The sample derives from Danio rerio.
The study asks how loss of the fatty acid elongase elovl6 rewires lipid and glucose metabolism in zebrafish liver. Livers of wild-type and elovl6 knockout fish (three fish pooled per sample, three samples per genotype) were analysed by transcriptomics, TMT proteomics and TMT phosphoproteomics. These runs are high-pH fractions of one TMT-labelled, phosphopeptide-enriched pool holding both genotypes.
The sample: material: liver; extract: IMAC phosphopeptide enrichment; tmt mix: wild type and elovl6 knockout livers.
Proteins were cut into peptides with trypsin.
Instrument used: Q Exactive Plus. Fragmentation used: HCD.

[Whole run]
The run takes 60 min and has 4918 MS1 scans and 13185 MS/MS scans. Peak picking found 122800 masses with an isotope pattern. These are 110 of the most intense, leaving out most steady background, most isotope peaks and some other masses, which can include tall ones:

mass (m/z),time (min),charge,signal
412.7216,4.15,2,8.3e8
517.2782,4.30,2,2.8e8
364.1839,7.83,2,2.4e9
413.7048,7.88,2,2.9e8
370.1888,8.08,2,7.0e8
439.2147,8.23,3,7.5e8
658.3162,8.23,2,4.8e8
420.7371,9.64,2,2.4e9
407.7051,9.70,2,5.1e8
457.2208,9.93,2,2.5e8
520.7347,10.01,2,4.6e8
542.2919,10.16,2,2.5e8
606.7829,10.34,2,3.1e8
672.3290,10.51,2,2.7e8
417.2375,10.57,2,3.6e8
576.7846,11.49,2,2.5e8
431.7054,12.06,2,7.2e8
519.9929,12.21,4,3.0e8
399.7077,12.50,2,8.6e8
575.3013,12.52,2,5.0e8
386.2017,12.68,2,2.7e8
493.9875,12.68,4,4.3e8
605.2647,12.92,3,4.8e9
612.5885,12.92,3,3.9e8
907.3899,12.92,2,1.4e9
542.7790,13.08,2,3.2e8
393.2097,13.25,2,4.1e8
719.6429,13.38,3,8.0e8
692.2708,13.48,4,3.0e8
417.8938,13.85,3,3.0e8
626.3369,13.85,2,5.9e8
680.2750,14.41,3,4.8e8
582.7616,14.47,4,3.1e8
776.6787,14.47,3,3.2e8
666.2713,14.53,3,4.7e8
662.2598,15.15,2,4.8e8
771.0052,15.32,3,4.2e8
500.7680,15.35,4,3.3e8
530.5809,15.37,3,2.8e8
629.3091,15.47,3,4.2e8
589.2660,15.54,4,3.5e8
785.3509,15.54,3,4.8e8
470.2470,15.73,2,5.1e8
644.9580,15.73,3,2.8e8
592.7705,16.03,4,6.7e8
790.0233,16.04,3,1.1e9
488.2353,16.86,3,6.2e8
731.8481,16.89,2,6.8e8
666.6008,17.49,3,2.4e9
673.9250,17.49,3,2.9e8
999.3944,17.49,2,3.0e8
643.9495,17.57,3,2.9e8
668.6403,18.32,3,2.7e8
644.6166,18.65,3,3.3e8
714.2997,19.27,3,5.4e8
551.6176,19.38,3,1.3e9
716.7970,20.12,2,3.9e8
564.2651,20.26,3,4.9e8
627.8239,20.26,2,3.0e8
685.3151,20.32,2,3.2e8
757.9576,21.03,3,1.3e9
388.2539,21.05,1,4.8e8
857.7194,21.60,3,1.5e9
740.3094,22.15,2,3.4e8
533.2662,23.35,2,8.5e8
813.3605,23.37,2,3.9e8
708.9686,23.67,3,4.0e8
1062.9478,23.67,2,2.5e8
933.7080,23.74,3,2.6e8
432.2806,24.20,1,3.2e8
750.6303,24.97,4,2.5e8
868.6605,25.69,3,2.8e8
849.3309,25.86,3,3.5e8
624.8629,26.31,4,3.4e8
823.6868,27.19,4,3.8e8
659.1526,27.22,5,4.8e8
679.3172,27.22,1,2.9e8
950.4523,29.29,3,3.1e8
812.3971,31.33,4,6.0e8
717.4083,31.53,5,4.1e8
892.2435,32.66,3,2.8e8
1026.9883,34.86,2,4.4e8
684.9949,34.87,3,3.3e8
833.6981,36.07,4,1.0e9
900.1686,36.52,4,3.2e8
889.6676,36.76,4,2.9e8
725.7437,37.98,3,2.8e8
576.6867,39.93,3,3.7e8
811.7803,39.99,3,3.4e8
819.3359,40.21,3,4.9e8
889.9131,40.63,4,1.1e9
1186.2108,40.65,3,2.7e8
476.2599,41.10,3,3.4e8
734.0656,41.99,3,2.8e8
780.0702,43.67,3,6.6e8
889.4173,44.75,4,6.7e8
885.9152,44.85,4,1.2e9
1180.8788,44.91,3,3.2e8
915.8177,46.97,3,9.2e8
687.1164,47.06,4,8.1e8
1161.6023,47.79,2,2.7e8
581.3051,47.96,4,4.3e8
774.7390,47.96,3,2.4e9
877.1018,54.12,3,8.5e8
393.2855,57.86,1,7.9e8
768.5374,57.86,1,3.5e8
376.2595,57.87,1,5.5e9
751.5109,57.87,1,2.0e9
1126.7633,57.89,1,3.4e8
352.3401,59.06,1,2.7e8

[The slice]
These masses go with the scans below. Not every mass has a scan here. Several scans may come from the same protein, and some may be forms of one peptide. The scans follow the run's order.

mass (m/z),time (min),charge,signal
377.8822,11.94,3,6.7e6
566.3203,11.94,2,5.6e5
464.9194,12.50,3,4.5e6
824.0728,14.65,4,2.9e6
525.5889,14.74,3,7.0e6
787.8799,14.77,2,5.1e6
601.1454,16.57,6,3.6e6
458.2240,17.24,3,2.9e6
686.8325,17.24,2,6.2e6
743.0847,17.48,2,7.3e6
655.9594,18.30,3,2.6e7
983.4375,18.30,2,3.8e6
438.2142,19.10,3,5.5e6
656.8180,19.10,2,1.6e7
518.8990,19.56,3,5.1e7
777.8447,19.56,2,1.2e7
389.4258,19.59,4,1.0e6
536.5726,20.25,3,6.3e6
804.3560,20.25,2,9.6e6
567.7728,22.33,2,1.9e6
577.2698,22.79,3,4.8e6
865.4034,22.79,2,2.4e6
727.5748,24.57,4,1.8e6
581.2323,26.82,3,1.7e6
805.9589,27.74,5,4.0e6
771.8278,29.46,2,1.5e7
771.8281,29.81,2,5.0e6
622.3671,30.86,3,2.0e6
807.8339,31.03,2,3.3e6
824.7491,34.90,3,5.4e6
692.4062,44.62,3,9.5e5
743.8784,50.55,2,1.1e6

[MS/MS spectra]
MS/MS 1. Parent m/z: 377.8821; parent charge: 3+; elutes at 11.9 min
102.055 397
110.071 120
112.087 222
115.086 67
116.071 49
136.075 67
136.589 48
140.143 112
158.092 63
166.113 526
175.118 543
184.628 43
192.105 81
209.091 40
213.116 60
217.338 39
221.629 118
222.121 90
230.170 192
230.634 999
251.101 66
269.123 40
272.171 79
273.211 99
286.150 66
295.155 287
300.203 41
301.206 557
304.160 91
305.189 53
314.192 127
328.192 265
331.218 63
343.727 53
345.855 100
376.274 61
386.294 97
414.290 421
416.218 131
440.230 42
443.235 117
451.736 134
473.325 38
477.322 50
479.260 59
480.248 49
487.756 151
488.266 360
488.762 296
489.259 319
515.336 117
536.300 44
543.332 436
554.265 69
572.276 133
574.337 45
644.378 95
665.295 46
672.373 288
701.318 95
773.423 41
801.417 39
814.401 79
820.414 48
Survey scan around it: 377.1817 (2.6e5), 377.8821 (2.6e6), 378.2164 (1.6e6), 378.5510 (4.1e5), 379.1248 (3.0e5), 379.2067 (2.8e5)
Possible sequences: {"[+229.1629]-ALEEERR": "fairly confident"}
From: Catenin delta-1 isoform X3 (ctnnd1, A0AC58JST6)
Annotated peaks: 230.634 -> y3^2 | 301.206 -> b1 | 175.118 -> y1 | 166.113 -> y2^2 | 543.332 -> b3 | 414.290 -> b2 | 102.055 -> immonium E | 672.373 -> b4 | 295.155 -> y4^2 | 112.087 -> immonium R-NH3 | 230.170 -> intact tag | 572.276 -> y4-NH3 | 416.218 -> y6^2 | 314.192 -> y2-NH3 | 221.629 -> y3-H2O^2 | 443.235 -> y3-NH3 | 515.336 -> a3 | 273.211 -> a1 | 386.294 -> a2 | 644.378 -> a4 | 701.318 -> y5-NH3 | 222.121 -> y3-NH3^2 | 814.401 -> y6-NH3 | 286.150 -> y4-H2O^2 | 331.218 -> y2 | 158.092 -> y1-NH3 | 479.260 -> b6^2 | 773.423 -> a5 | 801.417 -> b5

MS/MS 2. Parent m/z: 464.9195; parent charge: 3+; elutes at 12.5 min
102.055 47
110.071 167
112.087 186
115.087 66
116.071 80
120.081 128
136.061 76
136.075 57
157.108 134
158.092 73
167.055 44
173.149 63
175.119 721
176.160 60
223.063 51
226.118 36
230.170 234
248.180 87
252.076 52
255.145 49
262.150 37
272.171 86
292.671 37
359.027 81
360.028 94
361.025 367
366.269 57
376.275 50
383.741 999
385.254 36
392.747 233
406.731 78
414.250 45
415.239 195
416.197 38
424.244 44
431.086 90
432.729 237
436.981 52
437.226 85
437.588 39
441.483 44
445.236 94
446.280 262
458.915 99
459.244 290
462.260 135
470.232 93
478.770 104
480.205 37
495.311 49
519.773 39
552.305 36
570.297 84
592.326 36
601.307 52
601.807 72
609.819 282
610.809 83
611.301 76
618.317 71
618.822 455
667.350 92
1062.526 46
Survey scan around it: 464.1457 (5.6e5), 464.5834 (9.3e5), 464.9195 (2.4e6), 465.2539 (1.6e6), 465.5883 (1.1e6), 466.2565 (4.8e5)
Possible sequences: {"RPTDK[+229.1629]EFDR": "confident"}
From: Membrane-associated guanylate kinase, WW and PDZ domain-containing protein 1 (magi1b, A0A8M2B284)
Annotated peaks: 175.119 -> y1 | 618.822 -> y8^2 | 459.244 -> parent-NH3^3 | 609.819 -> b8^2 | 230.170 -> intact tag | 112.087 -> immonium R-NH3 | 462.260 -> y5^2 | 157.108 -> y1-H2O | 120.081 -> immonium F | 478.770 -> b6^2 | 458.915 -> parent-H2O^3 | 470.232 -> b4 | 570.297 -> y7^2 | 158.092 -> y1-NH3 | 601.807 -> b8-NH3^2 iso1 | 601.307 -> b8-NH3^2 | 102.055 -> immonium E | 414.250 -> b5^2 | 519.773 -> y6^2 | 552.305 -> b7^2

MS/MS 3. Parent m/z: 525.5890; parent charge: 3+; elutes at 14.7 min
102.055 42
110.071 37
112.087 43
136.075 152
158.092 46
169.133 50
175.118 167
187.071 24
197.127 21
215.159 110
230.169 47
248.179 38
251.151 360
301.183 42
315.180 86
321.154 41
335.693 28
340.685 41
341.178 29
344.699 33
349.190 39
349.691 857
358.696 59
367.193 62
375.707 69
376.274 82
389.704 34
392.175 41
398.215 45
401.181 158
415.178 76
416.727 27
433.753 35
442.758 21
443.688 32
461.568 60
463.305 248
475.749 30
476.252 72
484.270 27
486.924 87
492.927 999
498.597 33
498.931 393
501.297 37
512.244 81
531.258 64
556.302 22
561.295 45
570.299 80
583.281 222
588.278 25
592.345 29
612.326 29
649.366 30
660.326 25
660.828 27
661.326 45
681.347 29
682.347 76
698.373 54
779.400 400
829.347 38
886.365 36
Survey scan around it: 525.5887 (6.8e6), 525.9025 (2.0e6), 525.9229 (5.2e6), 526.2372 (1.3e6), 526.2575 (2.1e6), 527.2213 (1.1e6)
Possible sequences: {"[+229.1629]-RDQS[+79.9663]PVASSYR": "confident"}
From: Membrane-associated guanylate kinase, WW and PDZ domain-containing protein 1 (magi1b, A0A8M2B284)
Annotated peaks: 492.927 -> parent-H3PO4^3 | 349.691 -> b4-H3PO4^2 | 779.400 -> y7 | 251.151 -> b2^2 | 583.281 -> y5 | 175.118 -> y1 | 136.075 -> immonium Y | 315.180 -> b3^2 | 512.244 -> y4 | 570.299 -> b9-H3PO4^2 | 682.347 -> y6 | 698.373 -> b4-H3PO4 | 169.133 -> internal-PV-CO | 230.169 -> intact tag | 158.092 -> y1-NH3 | 398.215 -> b5-H3PO4^2 | 112.087 -> immonium R-NH3 | 321.154 -> y2-NH3 | 501.297 -> b2 | 612.326 -> b3-NH3 | 484.270 -> b2-NH3 | 197.127 -> internal-PV

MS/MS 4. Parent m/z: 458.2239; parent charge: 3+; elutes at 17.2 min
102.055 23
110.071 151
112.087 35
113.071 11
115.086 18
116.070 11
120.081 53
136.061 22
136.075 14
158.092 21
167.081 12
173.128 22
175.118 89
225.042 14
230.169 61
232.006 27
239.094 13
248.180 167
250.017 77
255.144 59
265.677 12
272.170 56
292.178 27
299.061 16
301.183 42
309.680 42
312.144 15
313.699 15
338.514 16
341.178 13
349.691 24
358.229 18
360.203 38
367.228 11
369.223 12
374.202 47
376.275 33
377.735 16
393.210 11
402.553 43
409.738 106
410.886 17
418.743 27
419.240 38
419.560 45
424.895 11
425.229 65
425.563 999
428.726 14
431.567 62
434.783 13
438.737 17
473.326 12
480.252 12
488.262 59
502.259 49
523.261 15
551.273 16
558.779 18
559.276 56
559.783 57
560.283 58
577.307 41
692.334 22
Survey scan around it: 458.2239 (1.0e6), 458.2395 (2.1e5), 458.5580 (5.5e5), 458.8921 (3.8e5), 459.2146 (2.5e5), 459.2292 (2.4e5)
Possible sequences: {"[+229.1629]-GAS[+79.9663]RDGTFPR": "confident"}
From: Membrane-associated guanylate kinase, WW and PDZ domain-containing protein 1 (magi1b, A0A8M2B284)
Annotated peaks: 425.563 -> parent-H3PO4^3 | 175.118 -> y1 | 230.169 -> intact tag | 255.144 -> y2-NH3 | 560.283 -> y5-NH3 | 272.170 -> y2 | 120.081 -> immonium F | 502.259 -> b8-H3PO4^2 | 577.307 -> y5 | 419.240 -> y3 | 112.087 -> immonium R-NH3 | 292.178 -> b4-H3PO4^2 | 349.691 -> b5-H3PO4^2 | 692.334 -> y6 | 158.092 -> y1-NH3 | 358.229 -> b2 | 428.726 -> b7-H3PO4^2

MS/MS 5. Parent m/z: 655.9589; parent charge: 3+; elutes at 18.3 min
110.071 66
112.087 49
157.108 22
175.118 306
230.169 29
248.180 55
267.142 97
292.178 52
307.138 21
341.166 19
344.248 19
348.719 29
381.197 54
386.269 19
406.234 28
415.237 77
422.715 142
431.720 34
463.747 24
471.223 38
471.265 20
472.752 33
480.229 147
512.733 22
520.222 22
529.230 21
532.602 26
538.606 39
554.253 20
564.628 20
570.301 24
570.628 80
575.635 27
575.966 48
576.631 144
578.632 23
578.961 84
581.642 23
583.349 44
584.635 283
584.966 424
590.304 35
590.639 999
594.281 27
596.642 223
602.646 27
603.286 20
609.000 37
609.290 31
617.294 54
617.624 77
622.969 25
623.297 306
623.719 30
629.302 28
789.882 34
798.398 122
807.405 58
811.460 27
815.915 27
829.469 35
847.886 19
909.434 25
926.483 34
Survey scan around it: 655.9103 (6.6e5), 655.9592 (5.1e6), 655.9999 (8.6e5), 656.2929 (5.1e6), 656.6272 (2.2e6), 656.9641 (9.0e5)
Possible sequences: {"[+229.1629]-RNT[+79.9663]LDDT[+79.9663]LDRSDR": "confident"}
From: Catenin delta-1 isoform X3 (ctnnd1, A0AC58JST6)
Annotated peaks: 623.297 -> parent-H3PO4^3 | 175.118 -> y1 | 480.229 -> y8-H3PO4^2 | 422.715 -> y7-H3PO4^2 | 267.142 -> y4^2 | 381.197 -> y6^2 | 292.178 -> b3-H3PO4^2 | 112.087 -> immonium R-NH3 | 583.349 -> b3-H3PO4 | 926.483 -> b6-H3PO4 | 230.169 -> intact tag | 348.719 -> b4-H3PO4^2 | 406.234 -> b5-H3PO4^2 | 811.460 -> b5-H3PO4 | 594.281 -> y10-H3PO4^2 | 909.434 -> b5 | 463.747 -> b6-H3PO4^2 | 157.108 -> y1-H2O | 512.733 -> b6^2 | 554.253 -> b7-H3PO4^2 | 386.269 -> b1 | 341.166 -> b3^2

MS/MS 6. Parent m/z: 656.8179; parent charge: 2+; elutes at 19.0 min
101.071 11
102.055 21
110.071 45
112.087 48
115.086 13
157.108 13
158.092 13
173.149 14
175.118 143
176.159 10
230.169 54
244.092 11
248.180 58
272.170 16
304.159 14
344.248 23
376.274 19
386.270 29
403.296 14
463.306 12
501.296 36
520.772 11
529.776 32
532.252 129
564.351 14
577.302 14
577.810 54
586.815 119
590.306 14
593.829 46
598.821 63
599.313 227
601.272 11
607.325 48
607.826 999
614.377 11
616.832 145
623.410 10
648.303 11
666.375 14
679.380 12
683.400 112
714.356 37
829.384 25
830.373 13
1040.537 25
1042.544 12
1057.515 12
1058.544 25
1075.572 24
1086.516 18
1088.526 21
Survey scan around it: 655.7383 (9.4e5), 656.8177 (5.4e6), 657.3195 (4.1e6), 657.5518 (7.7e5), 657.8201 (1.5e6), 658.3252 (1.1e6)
Possible sequences: {"[+229.1629]-RDLS[+79.9663]PMER": "confident"}
From: Membrane-associated guanylate kinase, WW and PDZ domain-containing protein 1 (magi1b, A0A8M2B284)
Annotated peaks: 607.826 -> parent-H3PO4^2 | 175.118 -> y1 | 532.252 -> y4 | 683.400 -> b4-H3PO4 | 230.169 -> intact tag | 112.087 -> immonium R-NH3 | 714.356 -> y6-H3PO4 | 501.296 -> b2 | 386.270 -> b1 | 1040.537 -> b7-H3PO4 | 829.384 -> y7-H3PO4 | 102.055 -> immonium E | 304.159 -> y2 | 158.092 -> y1-NH3 | 157.108 -> y1-H2O | 520.772 -> b7-H3PO4^2 | 648.303 -> parent-NH3^2 | 614.377 -> b3 | 601.272 -> y5-H3PO4

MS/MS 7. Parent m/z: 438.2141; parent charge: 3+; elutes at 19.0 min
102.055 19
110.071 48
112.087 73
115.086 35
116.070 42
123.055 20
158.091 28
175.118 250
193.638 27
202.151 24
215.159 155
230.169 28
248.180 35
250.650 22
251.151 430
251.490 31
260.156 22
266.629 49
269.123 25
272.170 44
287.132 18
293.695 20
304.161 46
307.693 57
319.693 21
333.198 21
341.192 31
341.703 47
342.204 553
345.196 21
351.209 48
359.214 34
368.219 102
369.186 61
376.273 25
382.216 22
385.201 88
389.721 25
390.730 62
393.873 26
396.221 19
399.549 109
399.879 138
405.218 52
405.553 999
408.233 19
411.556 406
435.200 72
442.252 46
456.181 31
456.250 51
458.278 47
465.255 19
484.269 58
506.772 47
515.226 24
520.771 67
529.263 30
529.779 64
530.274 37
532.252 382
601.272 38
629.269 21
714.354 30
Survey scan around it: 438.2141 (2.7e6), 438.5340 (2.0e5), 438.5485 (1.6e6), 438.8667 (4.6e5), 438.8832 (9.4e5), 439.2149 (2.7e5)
The same neutral mass as scan 6, in a different charge state and at about the same time. Shared peaks include scan 6's y1, y2 and y4.
Possible sequences: {"[+229.1629]-RDLS[+79.9663]PMER": "confident"}
From: Membrane-associated guanylate kinase, WW and PDZ domain-containing protein 1 (magi1b, A0A8M2B284)
Annotated peaks: 405.553 -> parent-H3PO4^3 | 342.204 -> b4-H3PO4^2 | 251.151 -> b2^2 | 532.252 -> y4 | 175.118 -> y1 | 112.087 -> immonium R-NH3 | 435.200 -> y3 | 520.771 -> b7-H3PO4^2 | 390.730 -> b5-H3PO4^2 | 484.269 -> b2-NH3 | 307.693 -> b3^2 | 456.250 -> b6-H3PO4^2 | 266.629 -> y4^2 | 304.161 -> y2 | 601.272 -> y5-H3PO4 | 714.354 -> y6-H3PO4 | 230.169 -> intact tag | 158.091 -> y1-NH3 | 193.638 -> b1^2 | 515.226 -> y4-NH3 | 102.055 -> immonium E | 287.132 -> y2-NH3

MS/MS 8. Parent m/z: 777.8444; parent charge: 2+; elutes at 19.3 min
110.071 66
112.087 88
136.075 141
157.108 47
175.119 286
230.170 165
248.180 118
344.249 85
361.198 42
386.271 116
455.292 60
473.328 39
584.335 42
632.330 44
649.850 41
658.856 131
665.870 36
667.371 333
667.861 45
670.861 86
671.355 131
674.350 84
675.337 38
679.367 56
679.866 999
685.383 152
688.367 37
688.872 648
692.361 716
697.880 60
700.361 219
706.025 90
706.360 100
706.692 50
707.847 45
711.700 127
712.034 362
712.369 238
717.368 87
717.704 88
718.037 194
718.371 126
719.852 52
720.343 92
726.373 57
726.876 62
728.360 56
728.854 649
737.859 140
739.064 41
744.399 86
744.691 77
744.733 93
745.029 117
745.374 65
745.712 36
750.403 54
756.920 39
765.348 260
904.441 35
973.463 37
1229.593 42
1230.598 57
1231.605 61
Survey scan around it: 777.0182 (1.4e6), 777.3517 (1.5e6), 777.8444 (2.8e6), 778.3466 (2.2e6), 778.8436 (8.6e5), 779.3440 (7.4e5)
Possible sequences: {"[+229.1629]-RS[+79.9663]ET[+79.9663]PPHWR": "confident"}
From: peptidylprolyl isomerase (ppig, Q7ZYY1)
Annotated peaks: 692.361 -> y5 | 728.854 -> parent-H3PO4^2 | 175.119 -> y1 | 765.348 -> b4-H3PO4 | 230.170 -> intact tag | 386.271 -> b1 | 112.087 -> immonium R-NH3 | 110.071 -> immonium H | 455.292 -> b2-H3PO4 | 157.108 -> y1-H2O | 584.335 -> b3-H3PO4 | 361.198 -> y2 | 675.337 -> y5-NH3 | 904.441 -> y7-H3PO4

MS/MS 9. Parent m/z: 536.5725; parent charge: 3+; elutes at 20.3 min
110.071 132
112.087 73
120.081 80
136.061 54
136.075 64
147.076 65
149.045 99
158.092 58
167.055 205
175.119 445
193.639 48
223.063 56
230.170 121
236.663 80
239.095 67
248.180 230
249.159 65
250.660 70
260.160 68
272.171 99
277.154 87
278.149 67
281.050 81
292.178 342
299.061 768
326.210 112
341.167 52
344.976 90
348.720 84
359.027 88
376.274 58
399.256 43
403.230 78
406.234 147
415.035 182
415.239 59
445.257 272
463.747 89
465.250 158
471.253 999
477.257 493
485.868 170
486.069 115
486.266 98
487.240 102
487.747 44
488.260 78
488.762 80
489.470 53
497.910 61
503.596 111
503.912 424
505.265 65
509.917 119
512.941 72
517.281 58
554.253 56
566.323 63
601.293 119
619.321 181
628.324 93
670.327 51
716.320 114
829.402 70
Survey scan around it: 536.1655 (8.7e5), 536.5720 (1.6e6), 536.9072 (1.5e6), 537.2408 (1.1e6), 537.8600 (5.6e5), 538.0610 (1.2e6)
Possible sequences: {"[+229.1629]-RNT[+79.9663]LDDT[+79.9663]LDR": "confident"}
From: Catenin delta-1 isoform X3 (ctnnd1, A0AC58JST6)
Annotated peaks: 175.119 -> y1 | 503.912 -> parent-H3PO4^3 | 292.178 -> b3-H3PO4^2 | 406.234 -> b5-H3PO4^2 | 230.170 -> intact tag | 601.293 -> y5-H3PO4 | 716.320 -> y6-H3PO4 | 486.266 -> y4-H3PO4 | 463.747 -> b6-H3PO4^2 | 348.720 -> b4-H3PO4^2 | 403.230 -> y3 | 112.087 -> immonium R-NH3 | 829.402 -> y7-H3PO4 | 250.660 -> b2^2 | 158.092 -> y1-NH3 | 554.253 -> b7-H3PO4^2 | 341.167 -> b3^2 | 193.639 -> b1^2

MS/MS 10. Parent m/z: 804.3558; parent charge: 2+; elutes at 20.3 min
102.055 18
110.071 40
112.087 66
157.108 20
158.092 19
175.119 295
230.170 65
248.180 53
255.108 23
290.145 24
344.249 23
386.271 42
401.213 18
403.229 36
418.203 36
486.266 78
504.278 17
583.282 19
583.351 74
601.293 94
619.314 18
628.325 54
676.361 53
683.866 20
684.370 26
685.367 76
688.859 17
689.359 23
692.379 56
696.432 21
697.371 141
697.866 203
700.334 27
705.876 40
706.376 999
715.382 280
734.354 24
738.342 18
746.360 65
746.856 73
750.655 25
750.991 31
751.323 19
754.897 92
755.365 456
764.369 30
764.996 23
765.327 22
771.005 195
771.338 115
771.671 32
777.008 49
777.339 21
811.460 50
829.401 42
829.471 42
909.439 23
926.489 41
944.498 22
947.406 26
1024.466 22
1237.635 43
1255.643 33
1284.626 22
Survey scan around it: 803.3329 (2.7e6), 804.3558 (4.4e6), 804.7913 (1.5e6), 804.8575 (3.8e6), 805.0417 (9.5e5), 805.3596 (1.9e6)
Against scan 5, this peptide measures about 358.16 Da lighter. Shared peaks include scan 5's b1, b5 and y1.
Possible sequences: {"[+229.1629]-RNT[+79.9663]LDDT[+79.9663]LDR": "confident"}
From: Catenin delta-1 isoform X3 (ctnnd1, A0AC58JST6)
Annotated peaks: 755.365 -> parent-H3PO4^2 | 175.119 -> y1 | 601.293 -> y5-H3PO4 | 486.266 -> y4-H3PO4 | 583.351 -> b3-H3PO4 | 112.087 -> immonium R-NH3 | 230.170 -> intact tag | 811.460 -> b5-H3PO4 | 829.401 -> y7-H3PO4 | 386.271 -> b1 | 926.489 -> b6-H3PO4 | 403.229 -> y3 | 290.145 -> y2 | 909.439 -> b5 | 1024.466 -> b6 | 696.432 -> b4-H3PO4 | 157.108 -> y1-H2O | 158.092 -> y1-NH3

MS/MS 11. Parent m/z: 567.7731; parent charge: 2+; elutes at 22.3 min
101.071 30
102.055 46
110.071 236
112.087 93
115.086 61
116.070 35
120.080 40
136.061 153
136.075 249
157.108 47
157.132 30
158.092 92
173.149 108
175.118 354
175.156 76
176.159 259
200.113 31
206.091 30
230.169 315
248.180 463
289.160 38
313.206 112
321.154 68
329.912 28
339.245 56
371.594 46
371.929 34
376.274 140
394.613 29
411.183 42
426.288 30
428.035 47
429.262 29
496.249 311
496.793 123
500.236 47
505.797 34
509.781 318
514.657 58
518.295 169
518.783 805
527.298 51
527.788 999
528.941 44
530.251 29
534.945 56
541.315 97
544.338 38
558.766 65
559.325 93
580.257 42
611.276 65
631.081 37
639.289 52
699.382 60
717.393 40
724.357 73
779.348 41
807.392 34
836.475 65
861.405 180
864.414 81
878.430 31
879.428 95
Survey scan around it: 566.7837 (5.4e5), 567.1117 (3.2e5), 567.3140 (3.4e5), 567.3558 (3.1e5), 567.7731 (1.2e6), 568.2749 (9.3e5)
Possible sequences: {"[+229.1629]-T[+79.9663]LDSAYR": "fairly confident"}
From: Catenin delta-1 isoform X3 (ctnnd1, A0AC58JST6)
Annotated peaks: 518.783 -> parent-H3PO4^2 | 175.118 -> y1 | 230.169 -> intact tag | 496.249 -> y4 | 136.075 -> immonium Y | 541.315 -> b3-H3PO4 | 112.087 -> immonium R-NH3 | 158.092 -> y1-NH3 | 724.357 -> y6 | 321.154 -> y2-NH3 | 558.766 -> parent-H2O^2 | 611.276 -> y5 | 699.382 -> b5-H3PO4 | 639.289 -> b3 | 157.108 -> y1-H2O | 411.183 -> b1 | 779.348 -> b5-H2O | 426.288 -> b2-H3PO4

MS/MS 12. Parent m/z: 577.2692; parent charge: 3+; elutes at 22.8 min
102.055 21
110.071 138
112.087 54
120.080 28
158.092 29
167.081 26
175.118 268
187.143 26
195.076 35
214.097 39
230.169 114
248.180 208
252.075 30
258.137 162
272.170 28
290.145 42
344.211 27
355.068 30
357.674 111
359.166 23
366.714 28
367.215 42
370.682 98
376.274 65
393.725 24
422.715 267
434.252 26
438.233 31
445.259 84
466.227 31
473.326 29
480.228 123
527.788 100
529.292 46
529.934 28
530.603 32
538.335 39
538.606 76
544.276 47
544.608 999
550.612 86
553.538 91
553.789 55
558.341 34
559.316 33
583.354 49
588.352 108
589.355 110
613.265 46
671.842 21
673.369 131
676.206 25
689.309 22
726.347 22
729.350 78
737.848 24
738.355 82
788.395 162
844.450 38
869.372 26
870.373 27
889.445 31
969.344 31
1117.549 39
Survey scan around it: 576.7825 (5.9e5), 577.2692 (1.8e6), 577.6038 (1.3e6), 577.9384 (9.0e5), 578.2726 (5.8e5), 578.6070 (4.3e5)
Possible sequences: {"[+229.1629]-NTLDDTLDRS[+79.9663]DR": "confident"}
From: Catenin delta-1 isoform X3 (ctnnd1, A0AC58JST6)
Annotated peaks: 544.608 -> parent-H3PO4^3 | 175.118 -> y1 | 422.715 -> y7-H3PO4^2 | 258.137 -> y4-H3PO4^2 | 788.395 -> b5 | 673.369 -> b4 | 480.228 -> y8-H3PO4^2 | 230.169 -> intact tag | 445.259 -> b2 | 729.350 -> b11-H3PO4^2 | 112.087 -> immonium R-NH3 | 290.145 -> y2 | 1117.549 -> b8 | 558.341 -> b3 | 889.445 -> b6 | 158.092 -> y1-NH3 | 344.211 -> b1 | 359.166 -> y3-H3PO4 | 671.842 -> b10-H3PO4^2

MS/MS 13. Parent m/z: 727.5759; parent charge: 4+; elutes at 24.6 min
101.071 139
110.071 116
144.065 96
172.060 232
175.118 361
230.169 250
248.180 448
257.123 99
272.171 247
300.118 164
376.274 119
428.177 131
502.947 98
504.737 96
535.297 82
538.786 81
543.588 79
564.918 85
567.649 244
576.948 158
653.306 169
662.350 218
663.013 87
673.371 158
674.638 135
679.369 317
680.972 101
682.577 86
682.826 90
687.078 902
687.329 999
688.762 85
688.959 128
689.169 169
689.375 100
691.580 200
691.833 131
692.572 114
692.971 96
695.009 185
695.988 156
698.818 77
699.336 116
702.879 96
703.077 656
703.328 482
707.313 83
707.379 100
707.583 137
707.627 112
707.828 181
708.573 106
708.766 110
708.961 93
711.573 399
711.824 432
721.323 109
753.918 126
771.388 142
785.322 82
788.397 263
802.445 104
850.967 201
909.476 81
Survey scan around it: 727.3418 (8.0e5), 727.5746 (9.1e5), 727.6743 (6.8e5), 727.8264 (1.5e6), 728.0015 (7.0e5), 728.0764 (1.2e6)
Possible sequences: {"[+229.1629]-NTLDDT[+79.9663]LDRSDRDAPQGGM[+15.9949]YGER": "doubtful", "[+229.1629]-NTLDDTLDRS[+79.9663]DRDAPQGGM[+15.9949]YGER": "doubtful"}
The peaks do not settle the modification site.
From: Catenin delta-1 isoform X3 (ctnnd1, A0AC58JST6), if the peptide is right
Annotated peaks (first sequence): 703.077 -> parent-H3PO4^4 | 703.328 -> parent-H3PO4^4 iso1 | 711.824 -> b10-H2O^2 | 711.573 -> parent-CH4SO^4 | 175.118 -> y1 | 788.397 -> b5 | 230.169 -> intact tag | 673.371 -> b4 | 101.071 -> immonium Q | 721.323 -> y7-CH4SO | 785.322 -> y7

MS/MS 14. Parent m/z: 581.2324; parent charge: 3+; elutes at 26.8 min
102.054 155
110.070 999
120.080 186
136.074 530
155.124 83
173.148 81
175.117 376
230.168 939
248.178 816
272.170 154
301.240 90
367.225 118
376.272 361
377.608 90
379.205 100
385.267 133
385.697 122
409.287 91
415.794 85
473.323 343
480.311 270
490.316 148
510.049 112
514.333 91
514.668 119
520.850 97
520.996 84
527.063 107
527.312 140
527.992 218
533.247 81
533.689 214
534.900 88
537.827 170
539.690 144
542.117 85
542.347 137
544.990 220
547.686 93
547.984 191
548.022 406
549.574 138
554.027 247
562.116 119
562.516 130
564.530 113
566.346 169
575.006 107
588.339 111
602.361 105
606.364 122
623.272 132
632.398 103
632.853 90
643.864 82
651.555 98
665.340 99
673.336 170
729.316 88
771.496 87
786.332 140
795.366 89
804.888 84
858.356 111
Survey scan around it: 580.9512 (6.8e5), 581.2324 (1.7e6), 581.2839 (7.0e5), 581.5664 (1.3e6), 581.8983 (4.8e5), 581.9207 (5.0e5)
Possible sequences: {"[+229.1629]-EES[+79.9663]DGEYDEFGR": "fairly confident"}
From: Zinc finger Ran-binding domain-containing protein 2 (zranb2, A0A8M6Z7B1)
Annotated peaks: 230.168 -> intact tag | 136.074 -> immonium Y | 175.117 -> y1 | 120.080 -> immonium F | 102.054 -> immonium E | 786.332 -> y6 | 623.272 -> y5 | 858.356 -> b6-H3PO4 | 379.205 -> y3 | 729.316 -> b5-H3PO4

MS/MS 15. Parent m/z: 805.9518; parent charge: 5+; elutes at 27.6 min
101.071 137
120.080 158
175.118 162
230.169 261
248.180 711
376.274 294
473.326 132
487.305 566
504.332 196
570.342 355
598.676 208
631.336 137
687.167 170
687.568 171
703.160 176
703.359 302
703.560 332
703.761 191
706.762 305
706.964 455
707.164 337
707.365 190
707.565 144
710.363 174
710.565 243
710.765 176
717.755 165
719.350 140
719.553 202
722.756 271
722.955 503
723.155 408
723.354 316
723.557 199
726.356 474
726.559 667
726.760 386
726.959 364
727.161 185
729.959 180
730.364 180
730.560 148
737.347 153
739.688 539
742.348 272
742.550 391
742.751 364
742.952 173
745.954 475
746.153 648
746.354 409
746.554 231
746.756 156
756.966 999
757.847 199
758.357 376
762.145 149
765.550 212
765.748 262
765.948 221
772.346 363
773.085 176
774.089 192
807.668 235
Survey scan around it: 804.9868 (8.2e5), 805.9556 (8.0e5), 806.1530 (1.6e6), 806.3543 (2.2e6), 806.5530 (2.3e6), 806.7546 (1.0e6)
Possible sequences: not identified

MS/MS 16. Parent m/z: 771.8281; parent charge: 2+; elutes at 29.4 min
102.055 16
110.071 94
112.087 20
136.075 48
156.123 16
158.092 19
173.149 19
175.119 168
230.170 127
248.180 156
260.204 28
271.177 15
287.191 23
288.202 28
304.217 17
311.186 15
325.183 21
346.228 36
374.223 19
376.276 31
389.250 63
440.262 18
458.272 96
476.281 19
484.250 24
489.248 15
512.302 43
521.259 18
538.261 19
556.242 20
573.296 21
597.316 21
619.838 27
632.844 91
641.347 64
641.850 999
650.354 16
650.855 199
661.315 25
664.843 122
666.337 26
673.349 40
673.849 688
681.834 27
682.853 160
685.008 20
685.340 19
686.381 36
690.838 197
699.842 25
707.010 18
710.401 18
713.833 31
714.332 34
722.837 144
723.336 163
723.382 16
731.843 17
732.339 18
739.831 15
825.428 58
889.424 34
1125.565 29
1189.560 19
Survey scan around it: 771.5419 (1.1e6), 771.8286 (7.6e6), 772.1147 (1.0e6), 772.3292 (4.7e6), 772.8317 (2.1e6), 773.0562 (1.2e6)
Possible sequences: {"[+229.1629]-GSM[+15.9949]AS[+79.9663]LDS[+79.9663]TLR": "confident"}
From: Catenin delta-1 isoform X3 (ctnnd1, A0AC58JST6)
Annotated peaks: 175.119 -> y1 | 723.336 -> parent-H3PO4^2 iso1 | 722.837 -> parent-H3PO4^2 | 230.170 -> intact tag | 458.272 -> y4-H3PO4 | 389.250 -> y3 | 686.381 -> y6-H3PO4 | 346.228 -> a2 | 889.424 -> b7-H3PO4 | 288.202 -> y2 | 661.315 -> b5-H3PO4 | 287.191 -> b1 | 573.296 -> y5-H3PO4 | 112.087 -> immonium R-NH3 | 374.223 -> b2 | 158.092 -> y1-NH3 | 521.259 -> b3 | 271.177 -> y2-NH3 | 739.831 -> parent-CH4SO^2

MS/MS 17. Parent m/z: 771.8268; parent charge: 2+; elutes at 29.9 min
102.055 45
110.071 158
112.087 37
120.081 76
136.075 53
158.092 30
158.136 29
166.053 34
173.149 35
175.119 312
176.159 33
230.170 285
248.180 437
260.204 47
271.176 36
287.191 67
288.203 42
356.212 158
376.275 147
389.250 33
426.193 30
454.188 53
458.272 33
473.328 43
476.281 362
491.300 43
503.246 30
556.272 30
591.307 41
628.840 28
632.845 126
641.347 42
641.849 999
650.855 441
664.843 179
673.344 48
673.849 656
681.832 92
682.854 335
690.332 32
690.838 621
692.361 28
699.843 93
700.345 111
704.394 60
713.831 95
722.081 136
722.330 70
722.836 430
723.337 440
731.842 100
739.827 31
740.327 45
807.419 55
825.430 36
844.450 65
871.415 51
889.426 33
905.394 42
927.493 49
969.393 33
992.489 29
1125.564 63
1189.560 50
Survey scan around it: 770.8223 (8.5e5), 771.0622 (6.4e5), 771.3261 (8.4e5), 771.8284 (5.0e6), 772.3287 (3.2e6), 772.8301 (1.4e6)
Same precursor as scan 16. A modification may sit on another residue here, which would move the fragments between the two sites. The peaks in common include scan 16's b1, y1, y2 and y3.
Possible sequences: {"[+229.1629]-GS[+79.9663]M[+15.9949]AS[+79.9663]LDSTLR": "confident"}
From: Catenin delta-1 isoform X3 (ctnnd1, A0AC58JST6)
Annotated peaks: 723.337 -> parent-H3PO4^2 iso1 | 722.836 -> parent-H3PO4^2 | 476.281 -> y4 | 175.119 -> y1 | 230.170 -> intact tag | 356.212 -> b2-H3PO4 | 287.191 -> b1 | 844.450 -> y8-H3PO4 | 704.394 -> y6 | 454.188 -> b2 | 740.327 -> parent-CH4SO^2 iso1 | 288.203 -> y2 | 591.307 -> y5 | 112.087 -> immonium R-NH3 | 271.176 -> y2-NH3 | 389.250 -> y3 | 969.393 -> b7-H3PO4 | 458.272 -> y4-H2O | 739.827 -> parent-CH4SO^2 | 503.246 -> b3-H3PO4 | 426.193 -> a2 | 158.092 -> y1-NH3

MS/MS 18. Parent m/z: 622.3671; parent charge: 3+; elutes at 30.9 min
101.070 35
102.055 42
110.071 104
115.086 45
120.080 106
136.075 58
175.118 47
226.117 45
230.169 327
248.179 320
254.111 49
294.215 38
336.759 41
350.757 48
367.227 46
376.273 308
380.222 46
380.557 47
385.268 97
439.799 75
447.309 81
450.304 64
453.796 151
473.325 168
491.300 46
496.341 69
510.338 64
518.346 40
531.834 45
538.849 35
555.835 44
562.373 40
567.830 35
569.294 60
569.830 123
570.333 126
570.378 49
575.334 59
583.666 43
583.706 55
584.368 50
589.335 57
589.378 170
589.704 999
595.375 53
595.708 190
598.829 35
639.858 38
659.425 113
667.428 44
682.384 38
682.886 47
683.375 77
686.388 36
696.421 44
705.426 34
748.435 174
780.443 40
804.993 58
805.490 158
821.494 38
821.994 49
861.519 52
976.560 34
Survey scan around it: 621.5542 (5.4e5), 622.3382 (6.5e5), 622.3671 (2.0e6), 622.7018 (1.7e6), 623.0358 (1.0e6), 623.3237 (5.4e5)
Possible sequences: {"[+229.1629]-K[+229.1629]IS[+79.9663]HLGSLDK[+229.1629]": "confident"}
From: Pre-B-cell leukemia homeobox interacting protein 1b isoform X1 (pbxip1b, A0AC58HGF3)
Annotated peaks: 589.704 -> parent-H3PO4^3 | 230.169 -> intact tag | 376.273 -> y1 | 748.435 -> y5 | 453.796 -> b4-H3PO4^2 | 110.071 -> immonium H | 385.268 -> b3-H3PO4^2 | 510.338 -> b5-H3PO4^2 | 861.519 -> y6 | 350.757 -> b2^2 | 491.300 -> y2 | 696.421 -> b9-H3PO4^2 | 294.215 -> b1^2 | 538.849 -> b6-H3PO4^2

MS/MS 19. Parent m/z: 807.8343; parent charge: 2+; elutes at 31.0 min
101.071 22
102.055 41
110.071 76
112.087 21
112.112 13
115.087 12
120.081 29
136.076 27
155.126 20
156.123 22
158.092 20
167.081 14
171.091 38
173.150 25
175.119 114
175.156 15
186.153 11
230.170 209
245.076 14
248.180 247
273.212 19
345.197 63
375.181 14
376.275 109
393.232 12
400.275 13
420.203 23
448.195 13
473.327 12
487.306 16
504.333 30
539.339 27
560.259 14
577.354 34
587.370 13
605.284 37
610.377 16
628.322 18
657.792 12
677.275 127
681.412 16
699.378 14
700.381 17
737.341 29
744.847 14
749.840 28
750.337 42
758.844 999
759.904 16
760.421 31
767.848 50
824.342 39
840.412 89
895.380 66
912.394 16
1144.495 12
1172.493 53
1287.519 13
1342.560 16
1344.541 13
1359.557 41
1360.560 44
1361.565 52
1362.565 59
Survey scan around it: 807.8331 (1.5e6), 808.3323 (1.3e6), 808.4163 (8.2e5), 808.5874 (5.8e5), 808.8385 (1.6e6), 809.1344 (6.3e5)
Possible sequences: no confident match

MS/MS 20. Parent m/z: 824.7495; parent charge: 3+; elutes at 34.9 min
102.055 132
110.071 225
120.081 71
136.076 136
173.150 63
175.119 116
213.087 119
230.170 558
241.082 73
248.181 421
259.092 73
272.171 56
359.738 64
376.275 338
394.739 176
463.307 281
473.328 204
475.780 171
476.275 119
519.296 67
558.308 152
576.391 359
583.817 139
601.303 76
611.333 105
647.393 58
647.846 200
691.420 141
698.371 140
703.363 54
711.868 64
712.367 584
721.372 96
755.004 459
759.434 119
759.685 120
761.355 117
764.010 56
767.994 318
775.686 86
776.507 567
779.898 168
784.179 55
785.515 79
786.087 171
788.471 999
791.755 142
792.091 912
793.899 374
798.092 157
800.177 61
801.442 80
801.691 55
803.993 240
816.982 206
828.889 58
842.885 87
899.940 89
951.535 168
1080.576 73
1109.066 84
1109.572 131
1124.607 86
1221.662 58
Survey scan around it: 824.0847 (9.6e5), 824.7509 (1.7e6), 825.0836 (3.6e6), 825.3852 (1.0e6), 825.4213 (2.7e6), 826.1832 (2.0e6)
Possible sequences: {"[+229.1629]-MK[+229.1629]YS[+79.9663]SEQEYPDLSK[+229.1629]": "fairly confident", "[+229.1629]-MK[+229.1629]YSS[+79.9663]EQEYPDLSK[+229.1629]": "doubtful"}
The peaks do not settle the modification site.
From: Creatine kinase, brain a isoform X2 (ckba, A0AC58H1L3)
Annotated peaks (first sequence): 788.471 -> y5 | 792.091 -> parent-H3PO4^3 | 712.367 -> b8-H3PO4^2 | 230.170 -> intact tag | 793.899 -> b9-H3PO4^2 | 576.391 -> y3 | 376.275 -> y1 | 463.307 -> y2 | 647.846 -> b7-H3PO4^2 | 394.739 -> y5^2 | 475.780 -> b4-H3PO4^2 | 951.535 -> y6 | 691.420 -> y4 | 583.817 -> b6-H3PO4^2 | 136.076 -> immonium Y | 102.055 -> immonium E | 213.087 -> internal-PD | 476.275 -> y6^2 | 761.355 -> b8^2 | 899.940 -> b11-H3PO4^2 | 842.885 -> b9^2 | 1080.576 -> y7 | 519.296 -> b5-H3PO4^2 | 359.738 -> b2^2

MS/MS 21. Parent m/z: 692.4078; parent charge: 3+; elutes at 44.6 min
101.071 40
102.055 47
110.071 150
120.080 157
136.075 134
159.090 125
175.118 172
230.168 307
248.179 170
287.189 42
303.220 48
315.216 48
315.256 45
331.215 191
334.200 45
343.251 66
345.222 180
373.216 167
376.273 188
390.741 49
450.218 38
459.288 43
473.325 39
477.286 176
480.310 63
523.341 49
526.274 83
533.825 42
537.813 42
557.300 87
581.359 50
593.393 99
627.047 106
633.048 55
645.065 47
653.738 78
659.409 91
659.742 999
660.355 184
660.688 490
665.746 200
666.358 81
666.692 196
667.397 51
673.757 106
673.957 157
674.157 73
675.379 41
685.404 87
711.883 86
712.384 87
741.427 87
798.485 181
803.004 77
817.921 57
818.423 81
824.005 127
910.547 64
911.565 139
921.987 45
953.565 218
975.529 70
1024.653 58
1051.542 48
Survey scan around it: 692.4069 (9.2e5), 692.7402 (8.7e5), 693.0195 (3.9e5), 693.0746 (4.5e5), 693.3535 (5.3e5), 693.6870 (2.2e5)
Possible sequences: {"[+229.1629]-TPGISLIIPGK[+229.1629]S[+79.9663]PTR": "confident"}
From: Rap1 GTPase-activating protein 1 isoform X2 (rap1gapb, A0A8M3ATN1)
Annotated peaks: 659.742 -> parent-H3PO4^3 | 230.168 -> intact tag | 953.565 -> y7-H3PO4 | 331.215 -> b1 | 798.485 -> b6 | 477.286 -> y7-H3PO4^2 | 175.118 -> y1 | 373.216 -> y3 | 911.565 -> b7 | 824.005 -> y14-H3PO4^2 | 685.404 -> b5 | 526.274 -> y7^2 | 803.004 -> b12-H3PO4^2 | 1024.653 -> b8 | 667.397 -> b5-H2O | 581.359 -> internal-PGISLI | 303.220 -> a1 | 1051.542 -> y7 | 533.825 -> y8-H3PO4^2

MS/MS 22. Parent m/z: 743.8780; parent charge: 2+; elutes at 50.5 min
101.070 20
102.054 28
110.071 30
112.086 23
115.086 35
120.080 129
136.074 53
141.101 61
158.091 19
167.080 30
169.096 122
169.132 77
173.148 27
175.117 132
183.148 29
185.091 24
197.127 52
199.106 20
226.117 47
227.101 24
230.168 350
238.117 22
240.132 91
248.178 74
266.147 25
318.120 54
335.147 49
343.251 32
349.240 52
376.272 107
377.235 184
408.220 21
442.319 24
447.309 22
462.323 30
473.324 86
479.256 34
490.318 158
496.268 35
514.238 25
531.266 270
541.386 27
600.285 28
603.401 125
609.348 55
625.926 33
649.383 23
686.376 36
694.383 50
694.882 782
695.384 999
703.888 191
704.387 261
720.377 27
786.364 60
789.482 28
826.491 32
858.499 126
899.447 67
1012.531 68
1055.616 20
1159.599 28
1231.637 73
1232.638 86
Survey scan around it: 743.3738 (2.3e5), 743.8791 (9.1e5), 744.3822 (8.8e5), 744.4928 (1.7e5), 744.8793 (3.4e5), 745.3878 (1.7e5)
Possible sequences: {"[+229.1629]-FIIWS[+79.9663]PVC[+57.0215]R": "confident"}
From: Glutathione peroxidase (gpx1a, A0A8M1N370)
Annotated peaks: 695.384 -> parent-H3PO4^2 iso1 | 694.882 -> parent-H3PO4^2 | 230.168 -> intact tag | 531.266 -> y4 | 377.235 -> b1 | 490.318 -> b2 | 175.117 -> y1 | 120.080 -> immonium F | 858.499 -> b5-H3PO4 | 603.401 -> b3 | 169.132 -> internal-PV-CO | 1012.531 -> y8-H3PO4 | 899.447 -> y7-H3PO4 | 786.364 -> y6-H3PO4 | 318.120 -> y2-NH3 | 349.240 -> a1 | 197.127 -> internal-PV | 335.147 -> y2 | 462.323 -> a2 | 789.482 -> b4 | 600.285 -> y5-H3PO4 | 514.238 -> y4-NH3 | 112.086 -> immonium R-NH3 | 158.091 -> y1-NH3

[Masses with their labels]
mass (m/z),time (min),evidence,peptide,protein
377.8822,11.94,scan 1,[+229.1629]-ALEEERR,ctnnd1
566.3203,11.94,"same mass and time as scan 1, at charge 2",[+229.1629]-ALEEERR,ctnnd1
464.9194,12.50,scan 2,RPTDK[+229.1629]EFDR,magi1b
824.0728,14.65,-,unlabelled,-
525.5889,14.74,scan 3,[+229.1629]-RDQS[+79.9663]PVASSYR,magi1b
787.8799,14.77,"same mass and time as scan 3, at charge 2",[+229.1629]-RDQS[+79.9663]PVASSYR,magi1b
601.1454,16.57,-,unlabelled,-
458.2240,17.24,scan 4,[+229.1629]-GAS[+79.9663]RDGTFPR,magi1b
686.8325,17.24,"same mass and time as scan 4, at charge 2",[+229.1629]-GAS[+79.9663]RDGTFPR,magi1b
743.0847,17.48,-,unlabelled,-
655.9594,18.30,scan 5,[+229.1629]-RNT[+79.9663]LDDT[+79.9663]LDRSDR,ctnnd1
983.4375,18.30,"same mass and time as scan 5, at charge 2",[+229.1629]-RNT[+79.9663]LDDT[+79.9663]LDRSDR,ctnnd1
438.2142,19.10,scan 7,[+229.1629]-RDLS[+79.9663]PMER,magi1b
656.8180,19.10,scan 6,[+229.1629]-RDLS[+79.9663]PMER,magi1b
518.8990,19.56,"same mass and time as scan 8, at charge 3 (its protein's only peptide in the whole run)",[+229.1629]-RS[+79.9663]ET[+79.9663]PPHWR,ppig (rests on one peptide)
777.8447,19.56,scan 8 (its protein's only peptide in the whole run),[+229.1629]-RS[+79.9663]ET[+79.9663]PPHWR,ppig (rests on one peptide)
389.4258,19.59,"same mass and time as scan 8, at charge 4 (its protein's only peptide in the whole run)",[+229.1629]-RS[+79.9663]ET[+79.9663]PPHWR,ppig (rests on one peptide)
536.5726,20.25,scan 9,[+229.1629]-RNT[+79.9663]LDDT[+79.9663]LDR,ctnnd1
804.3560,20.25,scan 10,[+229.1629]-RNT[+79.9663]LDDT[+79.9663]LDR,ctnnd1
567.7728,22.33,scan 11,[+229.1629]-T[+79.9663]LDSAYR,ctnnd1
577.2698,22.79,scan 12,[+229.1629]-NTLDDTLDRS[+79.9663]DR,ctnnd1
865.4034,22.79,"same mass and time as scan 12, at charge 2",[+229.1629]-NTLDDTLDRS[+79.9663]DR,ctnnd1
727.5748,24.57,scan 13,[+229.1629]-NTLDDT[+79.9663]LDRSDRDAPQGGM[+15.9949]YGER (only a guess),"ctnnd1, if the peptide is right"
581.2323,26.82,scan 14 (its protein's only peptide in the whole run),[+229.1629]-EES[+79.9663]DGEYDEFGR,zranb2 (rests on one peptide)
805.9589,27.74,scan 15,unlabelled,-
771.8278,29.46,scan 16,[+229.1629]-GSM[+15.9949]AS[+79.9663]LDS[+79.9663]TLR,ctnnd1
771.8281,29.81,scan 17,[+229.1629]-GS[+79.9663]M[+15.9949]AS[+79.9663]LDSTLR,ctnnd1
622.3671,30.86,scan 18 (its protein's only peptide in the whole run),[+229.1629]-K[+229.1629]IS[+79.9663]HLGSLDK[+229.1629],pbxip1b (rests on one peptide)
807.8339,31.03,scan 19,unlabelled,-
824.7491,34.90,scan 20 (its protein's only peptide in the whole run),[+229.1629]-MK[+229.1629]YS[+79.9663]SEQEYPDLSK[+229.1629] (site uncertain),ckba (rests on one peptide)
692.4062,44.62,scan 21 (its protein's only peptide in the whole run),[+229.1629]-TPGISLIIPGK[+229.1629]S[+79.9663]PTR,rap1gapb (rests on one peptide)
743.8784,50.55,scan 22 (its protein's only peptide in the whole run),[+229.1629]-FIIWS[+79.9663]PVC[+57.0215]R,gpx1a (rests on one peptide)

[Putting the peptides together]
- Scans 1, 5, 9, 10, 11, 12, 16 and 17: 6 peptides of Catenin delta-1 isoform X3 (ctnnd1, A0AC58JST6). These scans cover residues 27-33, 217-223, 333-343 and 896-908 of its 931 residues. Scan 13 may belong here too.
- Scans 2, 3, 4, 6 and 7: 4 peptides of Membrane-associated guanylate kinase, WW and PDZ domain-containing protein 1 (magi1b, A0A8M2B284). These scans cover residues 1444-1452, 1494-1501, 1511-1520 and 1554-1564 of its 1625 residues.